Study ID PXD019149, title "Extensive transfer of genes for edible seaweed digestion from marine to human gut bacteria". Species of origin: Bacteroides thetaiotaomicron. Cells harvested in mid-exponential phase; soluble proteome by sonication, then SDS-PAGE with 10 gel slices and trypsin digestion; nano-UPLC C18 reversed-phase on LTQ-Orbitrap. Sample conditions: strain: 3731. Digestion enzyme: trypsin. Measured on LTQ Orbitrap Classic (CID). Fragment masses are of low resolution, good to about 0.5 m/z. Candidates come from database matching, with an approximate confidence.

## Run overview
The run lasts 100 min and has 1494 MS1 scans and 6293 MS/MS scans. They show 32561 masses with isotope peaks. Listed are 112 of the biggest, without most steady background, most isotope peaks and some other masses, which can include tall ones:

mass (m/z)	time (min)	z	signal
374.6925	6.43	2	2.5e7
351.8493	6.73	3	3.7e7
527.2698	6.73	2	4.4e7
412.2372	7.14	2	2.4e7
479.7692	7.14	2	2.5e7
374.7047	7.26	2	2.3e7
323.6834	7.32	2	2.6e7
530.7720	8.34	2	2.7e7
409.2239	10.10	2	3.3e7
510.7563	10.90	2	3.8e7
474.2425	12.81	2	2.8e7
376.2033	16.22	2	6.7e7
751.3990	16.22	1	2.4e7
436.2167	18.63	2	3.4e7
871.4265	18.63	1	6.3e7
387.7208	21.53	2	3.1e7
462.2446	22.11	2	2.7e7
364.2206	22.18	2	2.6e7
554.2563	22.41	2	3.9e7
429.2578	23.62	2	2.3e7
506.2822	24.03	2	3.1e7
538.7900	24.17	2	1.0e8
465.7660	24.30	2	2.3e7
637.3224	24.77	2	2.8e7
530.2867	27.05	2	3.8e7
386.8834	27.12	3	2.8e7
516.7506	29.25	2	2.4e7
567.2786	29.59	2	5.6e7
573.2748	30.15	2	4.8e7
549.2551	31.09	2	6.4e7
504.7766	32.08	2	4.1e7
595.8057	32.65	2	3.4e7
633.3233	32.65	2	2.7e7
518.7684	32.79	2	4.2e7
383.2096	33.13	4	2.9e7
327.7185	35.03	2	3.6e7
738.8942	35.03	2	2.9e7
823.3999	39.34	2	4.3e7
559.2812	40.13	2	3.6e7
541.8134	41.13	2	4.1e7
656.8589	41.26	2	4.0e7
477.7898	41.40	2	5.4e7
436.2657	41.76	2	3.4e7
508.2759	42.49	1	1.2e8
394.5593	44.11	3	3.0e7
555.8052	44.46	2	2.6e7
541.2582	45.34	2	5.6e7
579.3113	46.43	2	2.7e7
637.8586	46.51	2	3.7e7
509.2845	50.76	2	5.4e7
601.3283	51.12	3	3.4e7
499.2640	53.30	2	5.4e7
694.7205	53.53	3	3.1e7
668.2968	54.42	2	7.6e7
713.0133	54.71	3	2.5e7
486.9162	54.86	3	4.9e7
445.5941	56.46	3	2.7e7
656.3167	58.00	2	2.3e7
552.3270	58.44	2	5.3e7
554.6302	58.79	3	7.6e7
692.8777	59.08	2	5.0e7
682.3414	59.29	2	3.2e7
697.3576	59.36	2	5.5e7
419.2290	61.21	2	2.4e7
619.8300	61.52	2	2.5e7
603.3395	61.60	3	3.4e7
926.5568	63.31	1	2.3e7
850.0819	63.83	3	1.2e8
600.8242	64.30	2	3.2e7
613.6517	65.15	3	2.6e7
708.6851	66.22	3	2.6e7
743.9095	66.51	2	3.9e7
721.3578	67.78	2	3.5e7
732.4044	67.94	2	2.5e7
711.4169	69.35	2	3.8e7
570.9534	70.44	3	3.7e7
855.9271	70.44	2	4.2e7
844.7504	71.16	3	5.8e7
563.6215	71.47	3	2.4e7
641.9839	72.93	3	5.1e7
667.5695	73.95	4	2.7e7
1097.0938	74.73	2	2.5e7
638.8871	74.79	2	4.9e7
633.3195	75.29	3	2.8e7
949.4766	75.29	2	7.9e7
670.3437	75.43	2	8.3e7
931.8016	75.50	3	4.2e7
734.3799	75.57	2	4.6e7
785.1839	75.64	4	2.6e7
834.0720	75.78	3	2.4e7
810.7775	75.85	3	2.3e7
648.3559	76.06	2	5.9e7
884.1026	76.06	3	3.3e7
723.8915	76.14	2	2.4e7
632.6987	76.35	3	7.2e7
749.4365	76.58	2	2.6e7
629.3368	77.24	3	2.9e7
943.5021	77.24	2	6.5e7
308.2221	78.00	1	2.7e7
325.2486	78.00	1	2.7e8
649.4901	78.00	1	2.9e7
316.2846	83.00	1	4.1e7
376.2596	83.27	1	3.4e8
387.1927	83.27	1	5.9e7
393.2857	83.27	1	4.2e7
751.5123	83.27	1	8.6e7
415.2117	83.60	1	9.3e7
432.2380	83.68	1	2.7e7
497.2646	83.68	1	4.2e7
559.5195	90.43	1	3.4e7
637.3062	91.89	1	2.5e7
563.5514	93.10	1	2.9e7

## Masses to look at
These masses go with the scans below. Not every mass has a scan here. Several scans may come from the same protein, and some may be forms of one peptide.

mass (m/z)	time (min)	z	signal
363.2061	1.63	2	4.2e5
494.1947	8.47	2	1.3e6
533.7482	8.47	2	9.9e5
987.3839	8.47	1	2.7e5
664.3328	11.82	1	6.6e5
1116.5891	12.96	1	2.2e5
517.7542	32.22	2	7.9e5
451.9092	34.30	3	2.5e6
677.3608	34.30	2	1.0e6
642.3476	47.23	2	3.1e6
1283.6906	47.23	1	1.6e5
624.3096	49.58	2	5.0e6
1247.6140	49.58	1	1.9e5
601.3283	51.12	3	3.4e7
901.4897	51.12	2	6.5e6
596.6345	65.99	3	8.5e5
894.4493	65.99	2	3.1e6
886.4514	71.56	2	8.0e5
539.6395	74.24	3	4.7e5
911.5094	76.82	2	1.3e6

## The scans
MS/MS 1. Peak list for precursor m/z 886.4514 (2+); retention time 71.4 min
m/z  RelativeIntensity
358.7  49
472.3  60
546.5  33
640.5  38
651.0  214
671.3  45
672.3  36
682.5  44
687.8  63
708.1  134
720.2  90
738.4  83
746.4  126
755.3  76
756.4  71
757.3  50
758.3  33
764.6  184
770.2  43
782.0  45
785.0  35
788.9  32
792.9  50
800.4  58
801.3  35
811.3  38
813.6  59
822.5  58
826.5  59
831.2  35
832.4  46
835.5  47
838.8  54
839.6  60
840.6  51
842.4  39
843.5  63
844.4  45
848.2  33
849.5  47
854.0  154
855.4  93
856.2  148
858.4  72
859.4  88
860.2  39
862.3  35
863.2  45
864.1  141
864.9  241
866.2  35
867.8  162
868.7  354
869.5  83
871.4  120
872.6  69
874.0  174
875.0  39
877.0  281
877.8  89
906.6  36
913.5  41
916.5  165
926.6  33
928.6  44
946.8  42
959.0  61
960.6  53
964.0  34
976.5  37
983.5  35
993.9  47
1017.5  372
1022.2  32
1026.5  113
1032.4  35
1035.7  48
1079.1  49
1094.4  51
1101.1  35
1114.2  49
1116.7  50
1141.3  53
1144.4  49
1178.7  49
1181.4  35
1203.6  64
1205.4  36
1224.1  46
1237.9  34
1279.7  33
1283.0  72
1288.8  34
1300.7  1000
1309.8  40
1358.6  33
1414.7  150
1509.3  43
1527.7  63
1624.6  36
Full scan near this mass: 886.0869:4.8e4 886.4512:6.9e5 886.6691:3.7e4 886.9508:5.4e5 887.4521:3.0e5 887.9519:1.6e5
Matched peaks:
y6 746.4
y7 +L 859.4
y8 +G 916.5
y9 +T 1017.5
y10 +V 1116.7
y11 +S 1203.6
y12 +P 1300.7
y12++ 651.0
y13 +N 1414.7
y13++ 708.1
y14 +L 1527.7
y14++ 764.6
b4 472.3
b7 +PSV 755.3
b9 +TG 913.5
b10 +L 1026.5
b12 +DF 1288.8
y7-NH3 842.4
b7-NH3 738.4
b13-NH3 1358.6
prec-H2O++ 877.8
y7 M+1 860.2
Leading candidate: MILNPSVTGLDFSYSK
Match confidence: 99%
Alternative assignments: none

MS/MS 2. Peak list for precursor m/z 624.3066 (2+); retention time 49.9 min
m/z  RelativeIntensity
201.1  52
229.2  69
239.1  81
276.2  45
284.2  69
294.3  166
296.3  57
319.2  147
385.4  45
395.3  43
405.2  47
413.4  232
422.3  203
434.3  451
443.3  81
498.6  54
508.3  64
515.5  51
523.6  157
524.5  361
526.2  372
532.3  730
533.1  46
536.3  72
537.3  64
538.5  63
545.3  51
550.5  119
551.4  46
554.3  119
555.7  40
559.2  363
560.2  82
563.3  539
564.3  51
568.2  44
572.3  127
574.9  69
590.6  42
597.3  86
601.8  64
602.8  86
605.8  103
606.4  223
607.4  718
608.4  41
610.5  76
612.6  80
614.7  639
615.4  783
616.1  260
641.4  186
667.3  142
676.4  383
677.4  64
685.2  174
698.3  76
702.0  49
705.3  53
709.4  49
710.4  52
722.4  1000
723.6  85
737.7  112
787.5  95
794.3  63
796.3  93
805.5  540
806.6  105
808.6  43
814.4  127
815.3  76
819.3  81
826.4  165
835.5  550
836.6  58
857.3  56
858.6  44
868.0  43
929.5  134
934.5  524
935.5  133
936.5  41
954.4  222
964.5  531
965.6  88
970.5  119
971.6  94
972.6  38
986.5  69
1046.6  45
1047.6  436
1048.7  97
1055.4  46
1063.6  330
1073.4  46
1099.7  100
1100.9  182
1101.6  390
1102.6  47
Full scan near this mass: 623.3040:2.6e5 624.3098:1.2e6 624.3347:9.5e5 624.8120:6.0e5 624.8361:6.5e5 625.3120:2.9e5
Matched peaks:
y3 +GSR 319.2
y4 +D 434.3
y5 +E 563.3
y6 +L 676.4
y7 +E 805.5
y8 +E 934.5
y9 +I 1047.6
y9++ 524.5
y10++ +T 574.9
b2 +VT 201.1
b4 +IE 443.3
b5 +E 572.3
b7 +LE 814.4
b8 +D 929.5
b9 +G 986.5
y5-H2O 545.3
b3-H2O 296.3
b5-H2O 554.3
prec-H2O++ 615.4
y5 M+1 564.3
y6 M+1 677.4
y7 M+1 806.6
b7 M+1 815.3
y8 M+1 935.5
y9 M+1 1048.7
Leading candidate: VTIEELEDGSR
Match confidence: 99%
Alternative assignments: none

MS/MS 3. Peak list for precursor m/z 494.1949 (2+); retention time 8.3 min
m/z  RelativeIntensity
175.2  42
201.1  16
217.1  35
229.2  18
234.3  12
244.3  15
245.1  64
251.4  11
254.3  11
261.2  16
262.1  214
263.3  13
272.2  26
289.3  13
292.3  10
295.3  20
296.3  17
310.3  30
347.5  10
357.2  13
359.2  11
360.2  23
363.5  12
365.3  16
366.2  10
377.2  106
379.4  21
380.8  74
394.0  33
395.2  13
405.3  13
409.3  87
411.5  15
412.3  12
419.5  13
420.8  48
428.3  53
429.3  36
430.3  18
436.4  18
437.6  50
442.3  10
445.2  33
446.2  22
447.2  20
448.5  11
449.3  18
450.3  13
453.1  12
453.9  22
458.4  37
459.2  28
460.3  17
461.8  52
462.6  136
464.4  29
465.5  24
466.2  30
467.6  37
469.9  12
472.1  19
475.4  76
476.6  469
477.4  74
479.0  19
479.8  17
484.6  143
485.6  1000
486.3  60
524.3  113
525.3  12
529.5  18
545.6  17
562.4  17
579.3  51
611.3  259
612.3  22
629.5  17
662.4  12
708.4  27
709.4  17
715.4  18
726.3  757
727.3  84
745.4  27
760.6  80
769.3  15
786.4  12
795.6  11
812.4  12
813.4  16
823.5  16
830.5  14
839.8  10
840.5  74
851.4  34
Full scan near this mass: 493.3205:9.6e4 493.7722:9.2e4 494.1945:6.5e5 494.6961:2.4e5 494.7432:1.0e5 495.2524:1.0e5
Matched peaks:
y1 +R 175.2
y3 +M(ox)S 409.3
y4 +D 524.3
y5 +S 611.3
y6 +D 726.3
y7 +N 840.5
y7++ 420.8
b3 +FND 377.2
b5 +SD 579.3
b2-NH3 245.1
b3-NH3 360.2
b2 or y2 262.1
prec-H2O++ 485.6
y4 M+1 525.3
y5 M+1 612.3
y6 M+1 727.3
Leading candidate: FNDSDM(ox)SR
Match confidence: 99%
Alternative assignments: none

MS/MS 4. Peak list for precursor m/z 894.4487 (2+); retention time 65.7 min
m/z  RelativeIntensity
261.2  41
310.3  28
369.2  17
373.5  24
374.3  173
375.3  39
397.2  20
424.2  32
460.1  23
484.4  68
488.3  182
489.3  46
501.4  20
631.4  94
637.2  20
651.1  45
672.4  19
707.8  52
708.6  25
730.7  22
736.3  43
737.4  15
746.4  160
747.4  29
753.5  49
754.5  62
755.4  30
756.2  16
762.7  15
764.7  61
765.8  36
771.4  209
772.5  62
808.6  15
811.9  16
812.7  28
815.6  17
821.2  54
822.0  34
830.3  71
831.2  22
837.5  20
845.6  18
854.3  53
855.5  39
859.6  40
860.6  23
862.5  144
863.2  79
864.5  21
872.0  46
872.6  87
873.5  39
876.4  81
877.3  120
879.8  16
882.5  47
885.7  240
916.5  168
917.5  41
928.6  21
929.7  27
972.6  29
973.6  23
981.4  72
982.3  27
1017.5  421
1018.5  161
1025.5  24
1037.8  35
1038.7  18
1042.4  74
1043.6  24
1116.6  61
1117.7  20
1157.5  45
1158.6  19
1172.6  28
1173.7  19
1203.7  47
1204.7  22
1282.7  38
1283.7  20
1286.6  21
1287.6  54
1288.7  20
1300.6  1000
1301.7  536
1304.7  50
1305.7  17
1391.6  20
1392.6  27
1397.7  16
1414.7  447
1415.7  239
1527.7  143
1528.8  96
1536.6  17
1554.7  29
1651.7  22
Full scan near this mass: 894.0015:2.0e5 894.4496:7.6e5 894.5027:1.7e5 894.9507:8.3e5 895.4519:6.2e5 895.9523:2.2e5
Against scan 1, this peptide measures about 15.99 Da heavier. Recurring here: that scan's y7, y8, y9, y10, y11, y12, y13 and y14. Moved by the same mass: that scan's b4 to 488.3, b7 to 771.4, b10 to 1042.4, b12 to 1304.7.
Matched peaks:
y3 +YSK 397.2
y4 +S 484.4
y5 +F 631.4
y6 +D 746.4
y7 +L 859.6
y8 +G 916.5
y9 +T 1017.5
y10 +V 1116.6
y11 +S 1203.7
y12 +P 1300.6
y13 +N 1414.7
y14 +L 1527.7
b2 +M(ox)I 261.2
b3 +L 374.3
b4 +N 488.3
b6 +PS 672.4
b7 +V 771.4
b8 +T 872.6
b10 +GL 1042.4
b11 +D 1157.5
b12 +F 1304.7
b13 +S 1391.6
b14 +Y 1554.7
y12-H2O 1282.7
b7-H2O 753.5
b7-NH3 754.5
b10-NH3 1025.5
b12-H2O 1286.6
b12-NH3 1287.6
prec-H2O++ 885.7
b3 M+1 375.3
b4 M+1 489.3
y6 M+1 747.4
b7-NH3 M+1 755.4
b7 M+1 772.5
y7 M+1 860.6
b8 M+1 873.5
y8 M+1 917.5
y9 M+1 1018.5
b10 M+1 1043.6
y10 M+1 1117.7
b11 M+1 1158.6
y11 M+1 1204.7
b12-NH3 M+1 1288.7
y12 M+1 1301.7
b12 M+1 1305.7
y13 M+1 1415.7
y14 M+1 1528.8
Leading candidate: M(ox)ILNPSVTGLDFSYSK
Match confidence: 99%
Alternative assignments: none

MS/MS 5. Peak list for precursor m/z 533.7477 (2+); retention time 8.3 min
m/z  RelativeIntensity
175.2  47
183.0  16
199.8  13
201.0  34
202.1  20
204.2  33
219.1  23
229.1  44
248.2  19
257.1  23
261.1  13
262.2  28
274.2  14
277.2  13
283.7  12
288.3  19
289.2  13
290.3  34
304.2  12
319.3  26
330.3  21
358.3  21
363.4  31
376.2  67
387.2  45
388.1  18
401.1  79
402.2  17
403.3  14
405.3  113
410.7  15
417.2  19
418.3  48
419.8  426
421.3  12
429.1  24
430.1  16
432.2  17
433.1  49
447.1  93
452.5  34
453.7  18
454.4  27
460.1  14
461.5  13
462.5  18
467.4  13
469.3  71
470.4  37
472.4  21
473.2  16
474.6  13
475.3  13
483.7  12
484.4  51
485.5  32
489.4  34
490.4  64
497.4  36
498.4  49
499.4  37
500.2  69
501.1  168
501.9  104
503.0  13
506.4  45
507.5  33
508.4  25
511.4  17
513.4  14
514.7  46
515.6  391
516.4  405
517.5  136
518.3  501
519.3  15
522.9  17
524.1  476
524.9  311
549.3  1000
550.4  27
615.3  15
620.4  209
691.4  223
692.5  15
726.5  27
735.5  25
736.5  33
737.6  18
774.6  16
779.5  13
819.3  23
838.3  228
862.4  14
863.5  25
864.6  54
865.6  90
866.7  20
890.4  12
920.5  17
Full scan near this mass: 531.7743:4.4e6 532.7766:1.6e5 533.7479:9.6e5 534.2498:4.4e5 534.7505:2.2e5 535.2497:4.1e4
Matched peaks:
y5 549.3
y6 +A 620.4
y7 +A 691.4
y8 +M(ox) 838.3
y8++ 419.8
b2 +VE 229.1
b3 +M(ox) 376.2
b4 +A 447.1
b5 +A 518.3
b8 +PGM(ox) 819.3
b4-H2O 429.1
b5-H2O 500.2
b5 M+1 519.3
y5 M+1 550.4
y7 M+1 692.5
Leading candidate: VEM(ox)AAPGM(ox)TK
Match confidence: 99%
Alternative assignments: none

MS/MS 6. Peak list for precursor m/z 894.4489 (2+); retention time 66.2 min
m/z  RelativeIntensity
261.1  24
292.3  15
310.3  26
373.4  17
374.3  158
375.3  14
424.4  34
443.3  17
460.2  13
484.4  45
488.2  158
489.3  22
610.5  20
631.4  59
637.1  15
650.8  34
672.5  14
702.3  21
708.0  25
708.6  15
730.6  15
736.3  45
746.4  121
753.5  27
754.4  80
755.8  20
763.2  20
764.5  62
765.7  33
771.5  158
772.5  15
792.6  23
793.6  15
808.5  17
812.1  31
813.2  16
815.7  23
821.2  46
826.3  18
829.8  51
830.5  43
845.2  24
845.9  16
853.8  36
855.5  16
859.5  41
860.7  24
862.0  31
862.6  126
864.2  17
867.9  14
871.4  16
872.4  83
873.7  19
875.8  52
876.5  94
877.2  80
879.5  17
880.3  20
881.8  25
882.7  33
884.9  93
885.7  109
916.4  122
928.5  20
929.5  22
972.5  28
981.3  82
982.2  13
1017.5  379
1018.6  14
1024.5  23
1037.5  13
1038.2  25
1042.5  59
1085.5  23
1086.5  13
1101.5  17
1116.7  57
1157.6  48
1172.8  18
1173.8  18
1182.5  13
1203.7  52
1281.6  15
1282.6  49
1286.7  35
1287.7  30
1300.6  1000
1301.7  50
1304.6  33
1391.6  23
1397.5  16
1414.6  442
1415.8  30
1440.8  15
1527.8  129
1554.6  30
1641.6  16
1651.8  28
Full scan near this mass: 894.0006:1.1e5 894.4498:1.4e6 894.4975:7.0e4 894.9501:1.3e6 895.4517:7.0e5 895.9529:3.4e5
The same precursor as scan 4 and at about the same time. Shared peaks include that scan's y7, y8, y9, y10, y11, y12, y13 and y14.
Matched peaks:
y4 484.4
y5 +F 631.4
y6 +D 746.4
y7 +L 859.5
y8 +G 916.4
y9 +T 1017.5
y10 +V 1116.7
y11 +S 1203.7
y12 +P 1300.6
y13 +N 1414.6
y13++ 708.0
y14 +L 1527.8
y14++ 764.5
b2 +M(ox)I 261.1
b3 +L 374.3
b4 +N 488.2
b7 +PSV 771.5
b8 +T 872.4
b9 +G 929.5
b10 +L 1042.5
b11 +D 1157.6
b12 +F 1304.6
b13 +S 1391.6
b14 +Y 1554.6
y12-H2O 1282.6
b7-H2O 753.5
b7-NH3 754.4
b10-H2O 1024.5
b12-H2O 1286.7
prec-H2O++ 885.7
b3 M+1 375.3
b4 M+1 489.3
b7 M+1 772.5
y7 M+1 860.7
y9 M+1 1018.6
y12 M+1 1301.7
y13 M+1 1415.8
Leading candidate: M(ox)ILNPSVTGLDFSYSK
Match confidence: 99%
Alternative assignments: none

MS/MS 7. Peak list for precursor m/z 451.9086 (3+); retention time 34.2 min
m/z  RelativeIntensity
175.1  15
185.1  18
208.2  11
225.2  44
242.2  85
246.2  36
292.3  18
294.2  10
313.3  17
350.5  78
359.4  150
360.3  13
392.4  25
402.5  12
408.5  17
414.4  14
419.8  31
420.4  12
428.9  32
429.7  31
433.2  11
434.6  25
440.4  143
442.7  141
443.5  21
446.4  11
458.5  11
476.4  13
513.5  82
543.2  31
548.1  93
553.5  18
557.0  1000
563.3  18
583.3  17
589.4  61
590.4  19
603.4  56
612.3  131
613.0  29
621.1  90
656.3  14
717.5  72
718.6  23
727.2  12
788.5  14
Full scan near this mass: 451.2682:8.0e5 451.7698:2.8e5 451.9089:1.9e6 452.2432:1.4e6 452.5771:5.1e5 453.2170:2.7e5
Matched peaks:
y2 +AR 246.2
y7++ 392.4
y9++ +LE 513.5
y10++ +S 557.0
y11++ +Q 621.1
b2 +IQ 242.2
y10-H2O++ 548.1
b2-NH3 225.2
Leading candidate: IQSLESIHEAAR
Match confidence: 99%
Alternative assignments: none

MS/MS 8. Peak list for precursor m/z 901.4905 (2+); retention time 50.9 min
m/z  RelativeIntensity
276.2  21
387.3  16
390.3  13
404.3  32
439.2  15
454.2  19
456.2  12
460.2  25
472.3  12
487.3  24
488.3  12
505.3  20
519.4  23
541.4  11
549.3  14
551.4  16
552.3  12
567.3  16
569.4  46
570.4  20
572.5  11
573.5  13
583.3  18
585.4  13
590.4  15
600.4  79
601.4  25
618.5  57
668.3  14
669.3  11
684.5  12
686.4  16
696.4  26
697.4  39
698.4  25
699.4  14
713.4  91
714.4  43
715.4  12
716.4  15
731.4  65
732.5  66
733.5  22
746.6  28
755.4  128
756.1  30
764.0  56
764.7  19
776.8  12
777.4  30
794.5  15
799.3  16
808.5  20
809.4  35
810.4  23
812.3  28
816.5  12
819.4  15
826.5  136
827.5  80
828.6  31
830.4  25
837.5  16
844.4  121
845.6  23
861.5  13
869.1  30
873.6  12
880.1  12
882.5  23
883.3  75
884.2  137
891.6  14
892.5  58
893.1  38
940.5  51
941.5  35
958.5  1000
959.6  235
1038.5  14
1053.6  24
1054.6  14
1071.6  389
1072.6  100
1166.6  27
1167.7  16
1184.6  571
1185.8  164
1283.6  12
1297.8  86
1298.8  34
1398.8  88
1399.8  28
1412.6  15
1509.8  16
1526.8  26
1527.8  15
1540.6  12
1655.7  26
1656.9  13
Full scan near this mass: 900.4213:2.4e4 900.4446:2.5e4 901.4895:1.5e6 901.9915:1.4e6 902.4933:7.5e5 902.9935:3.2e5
Matched peaks:
y4 519.4
y6 +NV 732.5
y8 +PE 958.5
y9 +L 1071.6
y10 +L 1184.6
y11 +I 1297.8
y12 +T 1398.8
y13 +Q 1526.8
y13++ 764.0
b2 +FQ 276.2
b3 +Q 404.3
b4 +T 505.3
b6 +IL 731.4
y8-H2O 940.5
b4-H2O 487.3
b6-H2O 713.4
b7-H2O 826.5
y13-H2O++ or y13-NH3++ 755.4
b7 or y7-NH3 844.4
prec-H2O++ 892.5
y6 M+1 733.5
y8 M+1 959.6
y9 M+1 1072.6
y10 M+1 1185.8
y11 M+1 1298.8
y12 M+1 1399.8
y13 M+1 1527.8
Leading candidate: FQQTILLPENVEKDK
Match confidence: 99%
Alternative assignments: none

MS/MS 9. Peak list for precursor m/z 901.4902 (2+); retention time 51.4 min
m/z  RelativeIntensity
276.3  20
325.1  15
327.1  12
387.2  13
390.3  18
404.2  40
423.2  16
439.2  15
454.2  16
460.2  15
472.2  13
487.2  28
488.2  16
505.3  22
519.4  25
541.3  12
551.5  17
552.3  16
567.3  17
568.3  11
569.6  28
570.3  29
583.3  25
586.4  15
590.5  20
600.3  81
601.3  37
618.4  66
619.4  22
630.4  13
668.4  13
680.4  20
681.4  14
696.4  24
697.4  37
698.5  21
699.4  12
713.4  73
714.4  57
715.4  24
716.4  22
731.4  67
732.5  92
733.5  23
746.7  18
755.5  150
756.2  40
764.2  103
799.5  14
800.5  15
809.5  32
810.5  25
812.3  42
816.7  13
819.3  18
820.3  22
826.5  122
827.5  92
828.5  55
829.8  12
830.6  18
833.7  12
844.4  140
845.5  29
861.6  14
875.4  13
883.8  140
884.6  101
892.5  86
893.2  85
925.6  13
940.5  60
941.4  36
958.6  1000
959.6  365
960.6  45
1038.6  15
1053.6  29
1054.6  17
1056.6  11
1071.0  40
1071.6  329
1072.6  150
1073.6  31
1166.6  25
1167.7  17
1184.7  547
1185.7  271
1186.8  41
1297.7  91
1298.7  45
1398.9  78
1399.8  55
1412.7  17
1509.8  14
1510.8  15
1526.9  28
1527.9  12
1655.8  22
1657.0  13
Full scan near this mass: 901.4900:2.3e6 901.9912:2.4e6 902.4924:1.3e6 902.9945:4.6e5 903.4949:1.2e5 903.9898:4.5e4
The same precursor as scan 8. The peaks in common include that scan's y6, y8, y9, y10, y11, y12, y13 and y13++.
Matched peaks:
y3 +KDK 390.3
y4 +E 519.4
y6 +NV 732.5
y8 +PE 958.6
y9 +L 1071.6
y10 +L 1184.7
y11 +I 1297.7
y12 +T 1398.9
y13 +Q 1526.9
y13++ 764.2
b3 +FQQ 404.2
b4 +T 505.3
b6 +IL 731.4
b14 1655.8
y8-H2O 940.5
b4-H2O 487.2
b5-H2O 600.3
b6-H2O 713.4
b7-H2O 826.5
y7-NH3 or b7 844.4
prec-H2O++ 892.5
y6 M+1 733.5
y8-H2O M+1 941.4
y8 M+1 959.6
y9 M+1 1072.6
y10 M+1 1185.7
y11 M+1 1298.7
y12 M+1 1399.8
y13 M+1 1527.9
Leading candidate: FQQTILLPENVEKDK
Match confidence: 99%
Alternative assignments: none

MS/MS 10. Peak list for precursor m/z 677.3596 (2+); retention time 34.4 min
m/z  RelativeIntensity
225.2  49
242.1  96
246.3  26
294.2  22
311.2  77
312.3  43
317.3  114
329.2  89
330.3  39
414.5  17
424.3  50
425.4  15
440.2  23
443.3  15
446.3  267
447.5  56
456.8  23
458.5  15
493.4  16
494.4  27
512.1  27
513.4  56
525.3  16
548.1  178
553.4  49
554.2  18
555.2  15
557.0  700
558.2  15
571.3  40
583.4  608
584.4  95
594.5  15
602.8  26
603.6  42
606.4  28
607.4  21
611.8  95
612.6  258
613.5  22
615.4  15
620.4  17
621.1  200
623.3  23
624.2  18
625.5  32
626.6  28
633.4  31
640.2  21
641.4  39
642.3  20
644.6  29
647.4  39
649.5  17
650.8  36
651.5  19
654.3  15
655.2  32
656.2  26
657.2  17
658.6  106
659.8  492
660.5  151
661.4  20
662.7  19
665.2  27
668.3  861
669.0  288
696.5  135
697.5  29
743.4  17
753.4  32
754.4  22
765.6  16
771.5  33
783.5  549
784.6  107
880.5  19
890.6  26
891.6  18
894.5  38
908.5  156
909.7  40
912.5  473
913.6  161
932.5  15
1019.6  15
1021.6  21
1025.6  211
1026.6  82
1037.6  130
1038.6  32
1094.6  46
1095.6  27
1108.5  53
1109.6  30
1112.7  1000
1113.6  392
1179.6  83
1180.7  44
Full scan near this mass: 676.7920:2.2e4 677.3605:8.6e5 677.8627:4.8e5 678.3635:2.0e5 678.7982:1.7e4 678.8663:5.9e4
The same neutral mass as scan 7, at another charge and at about the same time. Shared peaks include scan 7's b2, y2, y9++, y10++ and y11++.
Matched peaks:
y2 +AR 246.3
y3 +A 317.3
y4 +E 446.3
y5 +H 583.4
y6 +I 696.5
y7 +S 783.5
y8 +E 912.5
y9 +L 1025.6
y9++ 513.4
y10 +S 1112.7
y10++ 557.0
y11++ +Q 621.1
b2 +IQ 242.1
b3 +S 329.2
b7 771.5
b8 +H 908.5
b9 +E 1037.6
b11 +AA 1179.6
y8-H2O 894.5
y10-H2O 1094.6
y10-H2O++ 548.1
b2-NH3 225.2
b3-H2O 311.2
b4-H2O 424.3
b5-H2O 553.4
b6-NH3 641.4
b8-H2O 890.6
prec-H2O++ 668.3
y4 M+1 447.5
b5-H2O M+1 554.2
y5 M+1 584.4
b6-NH3 M+1 642.3
y6 M+1 697.5
y7 M+1 784.6
b8 M+1 909.7
y8 M+1 913.6
y9 M+1 1026.6
b9 M+1 1038.6
y10 M+1 1113.6
b11 M+1 1180.7
Leading candidate: IQSLESIHEAAR
Match confidence: 99%
Alternative assignments: none

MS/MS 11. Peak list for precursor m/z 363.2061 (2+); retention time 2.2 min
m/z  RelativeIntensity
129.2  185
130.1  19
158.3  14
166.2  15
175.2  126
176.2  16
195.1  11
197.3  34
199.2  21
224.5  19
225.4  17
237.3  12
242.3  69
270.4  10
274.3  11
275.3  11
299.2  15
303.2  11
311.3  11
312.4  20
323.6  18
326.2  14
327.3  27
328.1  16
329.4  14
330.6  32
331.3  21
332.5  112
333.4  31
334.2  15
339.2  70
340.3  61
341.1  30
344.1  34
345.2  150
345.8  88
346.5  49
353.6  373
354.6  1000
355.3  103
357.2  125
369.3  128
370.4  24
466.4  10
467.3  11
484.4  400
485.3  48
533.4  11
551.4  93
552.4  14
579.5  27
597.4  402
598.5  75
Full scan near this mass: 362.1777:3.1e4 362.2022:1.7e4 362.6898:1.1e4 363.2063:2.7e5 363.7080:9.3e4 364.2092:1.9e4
Matched peaks: none made
Leading candidate: no peptide assigned

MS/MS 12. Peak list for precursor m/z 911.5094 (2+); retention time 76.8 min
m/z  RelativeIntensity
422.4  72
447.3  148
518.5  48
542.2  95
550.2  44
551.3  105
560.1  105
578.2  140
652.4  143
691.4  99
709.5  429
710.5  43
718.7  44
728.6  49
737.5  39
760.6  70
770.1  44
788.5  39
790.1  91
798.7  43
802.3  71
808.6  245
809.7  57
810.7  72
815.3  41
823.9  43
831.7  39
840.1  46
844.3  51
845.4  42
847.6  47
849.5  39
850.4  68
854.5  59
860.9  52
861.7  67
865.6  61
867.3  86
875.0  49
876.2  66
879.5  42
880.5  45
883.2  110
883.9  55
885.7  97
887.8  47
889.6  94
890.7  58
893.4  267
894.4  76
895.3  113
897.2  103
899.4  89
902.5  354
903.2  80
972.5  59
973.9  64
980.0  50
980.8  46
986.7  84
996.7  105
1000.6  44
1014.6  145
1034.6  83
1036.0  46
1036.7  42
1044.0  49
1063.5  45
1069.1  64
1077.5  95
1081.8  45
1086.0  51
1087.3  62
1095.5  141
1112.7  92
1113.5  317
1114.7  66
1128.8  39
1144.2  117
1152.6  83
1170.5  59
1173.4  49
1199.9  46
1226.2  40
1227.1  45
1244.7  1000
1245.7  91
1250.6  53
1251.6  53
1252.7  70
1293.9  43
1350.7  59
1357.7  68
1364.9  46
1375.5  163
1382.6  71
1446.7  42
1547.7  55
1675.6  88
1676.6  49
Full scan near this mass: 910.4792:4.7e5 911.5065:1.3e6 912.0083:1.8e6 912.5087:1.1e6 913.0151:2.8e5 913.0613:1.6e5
Matched peaks:
y3 +FQK 422.4
y4 +E 551.3
y5 +T 652.4
y6 +G 709.5
y7 +V 808.6
y9 +LL 1034.6
y11 +PL 1244.7
y12 +I 1357.7
b5 578.2
b7 +PL 788.5
b9 +LL 1014.6
b10 +V 1113.5
b14 1547.7
y6-H2O 691.4
b4-H2O 447.3
b5-H2O 560.1
b9-H2O 996.7
b10-H2O 1095.5
b11-H2O 1152.6
a7 760.6
a9 986.7
prec-H2O++ 902.5
y6 M+1 710.5
y7 M+1 809.7
b10 M+1 1114.7
y11 M+1 1245.7
Leading candidate: TTFDIPLLLVGTEFQK
Match confidence: 90%
Alternative assignments: none

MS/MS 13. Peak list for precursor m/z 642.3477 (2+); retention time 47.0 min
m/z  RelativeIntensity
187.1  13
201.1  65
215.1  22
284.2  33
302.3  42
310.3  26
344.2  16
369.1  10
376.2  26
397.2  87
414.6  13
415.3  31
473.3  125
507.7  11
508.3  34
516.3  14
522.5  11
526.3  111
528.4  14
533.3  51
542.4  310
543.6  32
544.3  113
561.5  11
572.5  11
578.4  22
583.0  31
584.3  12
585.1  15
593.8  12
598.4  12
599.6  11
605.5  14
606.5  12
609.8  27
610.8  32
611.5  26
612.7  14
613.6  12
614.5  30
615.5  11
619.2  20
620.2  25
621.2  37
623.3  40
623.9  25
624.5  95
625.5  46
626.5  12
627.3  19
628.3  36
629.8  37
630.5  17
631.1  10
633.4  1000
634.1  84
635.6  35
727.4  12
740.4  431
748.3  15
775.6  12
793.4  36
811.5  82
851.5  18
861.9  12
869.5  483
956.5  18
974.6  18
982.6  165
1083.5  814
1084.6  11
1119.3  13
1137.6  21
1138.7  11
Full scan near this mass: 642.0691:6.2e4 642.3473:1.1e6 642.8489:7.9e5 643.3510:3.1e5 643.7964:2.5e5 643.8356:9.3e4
Matched peaks:
y2 +YK 310.3
y3 +Y 473.3
y6 +PAV 740.4
y7 +E 869.5
y8 +I 982.6
y9 +T 1083.5
y9++ 542.4
b2 +TV 201.1
b3 +T 302.3
b4 +I 415.3
b5 +E 544.3
b8 +PAV 811.5
b10 +YY 1137.6
y9-H2O++ 533.3
b3-H2O 284.2
b4-H2O 397.2
b5-H2O 526.3
b8-H2O 793.4
prec-H2O++ 633.4
prec-NH3++ 634.1
y9 M+1 1084.6
b10 M+1 1138.7
Leading candidate: TVTIEPAVYYK
Match confidence: 99%
Alternative assignments: none

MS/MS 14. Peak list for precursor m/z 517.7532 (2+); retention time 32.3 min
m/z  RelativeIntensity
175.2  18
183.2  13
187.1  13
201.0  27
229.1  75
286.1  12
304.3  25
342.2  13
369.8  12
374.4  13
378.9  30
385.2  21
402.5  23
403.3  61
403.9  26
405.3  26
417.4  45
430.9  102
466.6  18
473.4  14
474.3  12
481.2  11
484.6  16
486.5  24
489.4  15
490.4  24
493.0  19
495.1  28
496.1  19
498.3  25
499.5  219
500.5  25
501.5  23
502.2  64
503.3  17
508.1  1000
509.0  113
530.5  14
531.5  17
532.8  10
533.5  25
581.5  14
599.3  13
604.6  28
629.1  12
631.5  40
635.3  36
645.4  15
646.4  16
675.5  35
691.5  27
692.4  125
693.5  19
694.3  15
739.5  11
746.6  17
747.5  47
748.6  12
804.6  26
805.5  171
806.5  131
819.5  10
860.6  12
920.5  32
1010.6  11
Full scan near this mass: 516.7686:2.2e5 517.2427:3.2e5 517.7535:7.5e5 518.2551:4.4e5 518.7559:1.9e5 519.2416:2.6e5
Matched peaks:
y6 604.6
y7 +A 675.5
y8++ +M 403.9
b2 +VE 229.1
b4 +MA 430.9
b5 +A 502.2
a2 201.0
a4 403.3
b5 M+1 503.3
Leading candidate: VEMAAPGMTK
Match confidence: 99%
Alternative assignments: none

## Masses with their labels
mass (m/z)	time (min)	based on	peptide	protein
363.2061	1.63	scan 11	unlabelled	-
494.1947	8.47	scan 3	FNDSDM(ox)SR	Outer membrane beta-barrel protein (A0A0N7I9R7)
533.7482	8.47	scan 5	VEM(ox)AAPGM(ox)TK	Hsp20/alpha crystallin family protein (A0A0P0FDI3)
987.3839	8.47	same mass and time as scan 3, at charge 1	FNDSDM(ox)SR	Outer membrane beta-barrel protein (A0A0N7I9R7)
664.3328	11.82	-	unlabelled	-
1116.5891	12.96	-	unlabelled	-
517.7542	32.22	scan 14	VEMAAPGMTK	Hsp20/alpha crystallin family protein (A0A0P0FDI3)
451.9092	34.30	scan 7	IQSLESIHEAAR	ydiB
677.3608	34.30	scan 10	IQSLESIHEAAR	ydiB
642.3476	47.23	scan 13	TVTIEPAVYYK	Outer membrane beta-barrel protein (A0A0N7I9R7)
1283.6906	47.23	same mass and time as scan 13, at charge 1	TVTIEPAVYYK	Outer membrane beta-barrel protein (A0A0N7I9R7)
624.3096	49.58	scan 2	VTIEELEDGSR	ydiB
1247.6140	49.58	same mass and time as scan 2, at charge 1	VTIEELEDGSR	ydiB
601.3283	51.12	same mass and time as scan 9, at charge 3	FQQTILLPENVEKDK	Hsp20/alpha crystallin family protein (A0A0P0FDI3)
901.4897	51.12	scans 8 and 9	FQQTILLPENVEKDK	Hsp20/alpha crystallin family protein (A0A0P0FDI3)
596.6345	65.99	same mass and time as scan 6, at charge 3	M(ox)ILNPSVTGLDFSYSK	Outer membrane beta-barrel protein (A0A0N7I9R7)
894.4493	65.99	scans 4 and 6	M(ox)ILNPSVTGLDFSYSK	Outer membrane beta-barrel protein (A0A0N7I9R7)
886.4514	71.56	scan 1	MILNPSVTGLDFSYSK	Outer membrane beta-barrel protein (A0A0N7I9R7)
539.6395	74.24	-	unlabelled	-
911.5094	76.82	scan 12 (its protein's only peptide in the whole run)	TTFDIPLLLVGTEFQK	Methylated-DNA--protein-cysteine methyltransferase (A0AA46Z372) (rests on one peptide)

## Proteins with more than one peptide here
- Scans 1, 3, 4, 6 and 13: 3 peptides of Outer membrane beta-barrel protein (DW011_16180, A0A0N7I9R7). These scans cover residues 26-41, 130-140 and 143-150 of its 161 residues.
- Scans 2, 7 and 10: 2 peptides of tRNA threonylcarbamoyladenosine biosynthesis protein TsaE (ydiB, A0A174UKI6). These scans cover residues 5-16 and 123-133 of its 137 residues.
- Scans 5, 8, 9 and 14: 2 peptides of Hsp20/alpha crystallin family protein (DW011_06320, A0A0P0FDI3). These scans cover residues 45-54 and 96-110 of its 142 residues.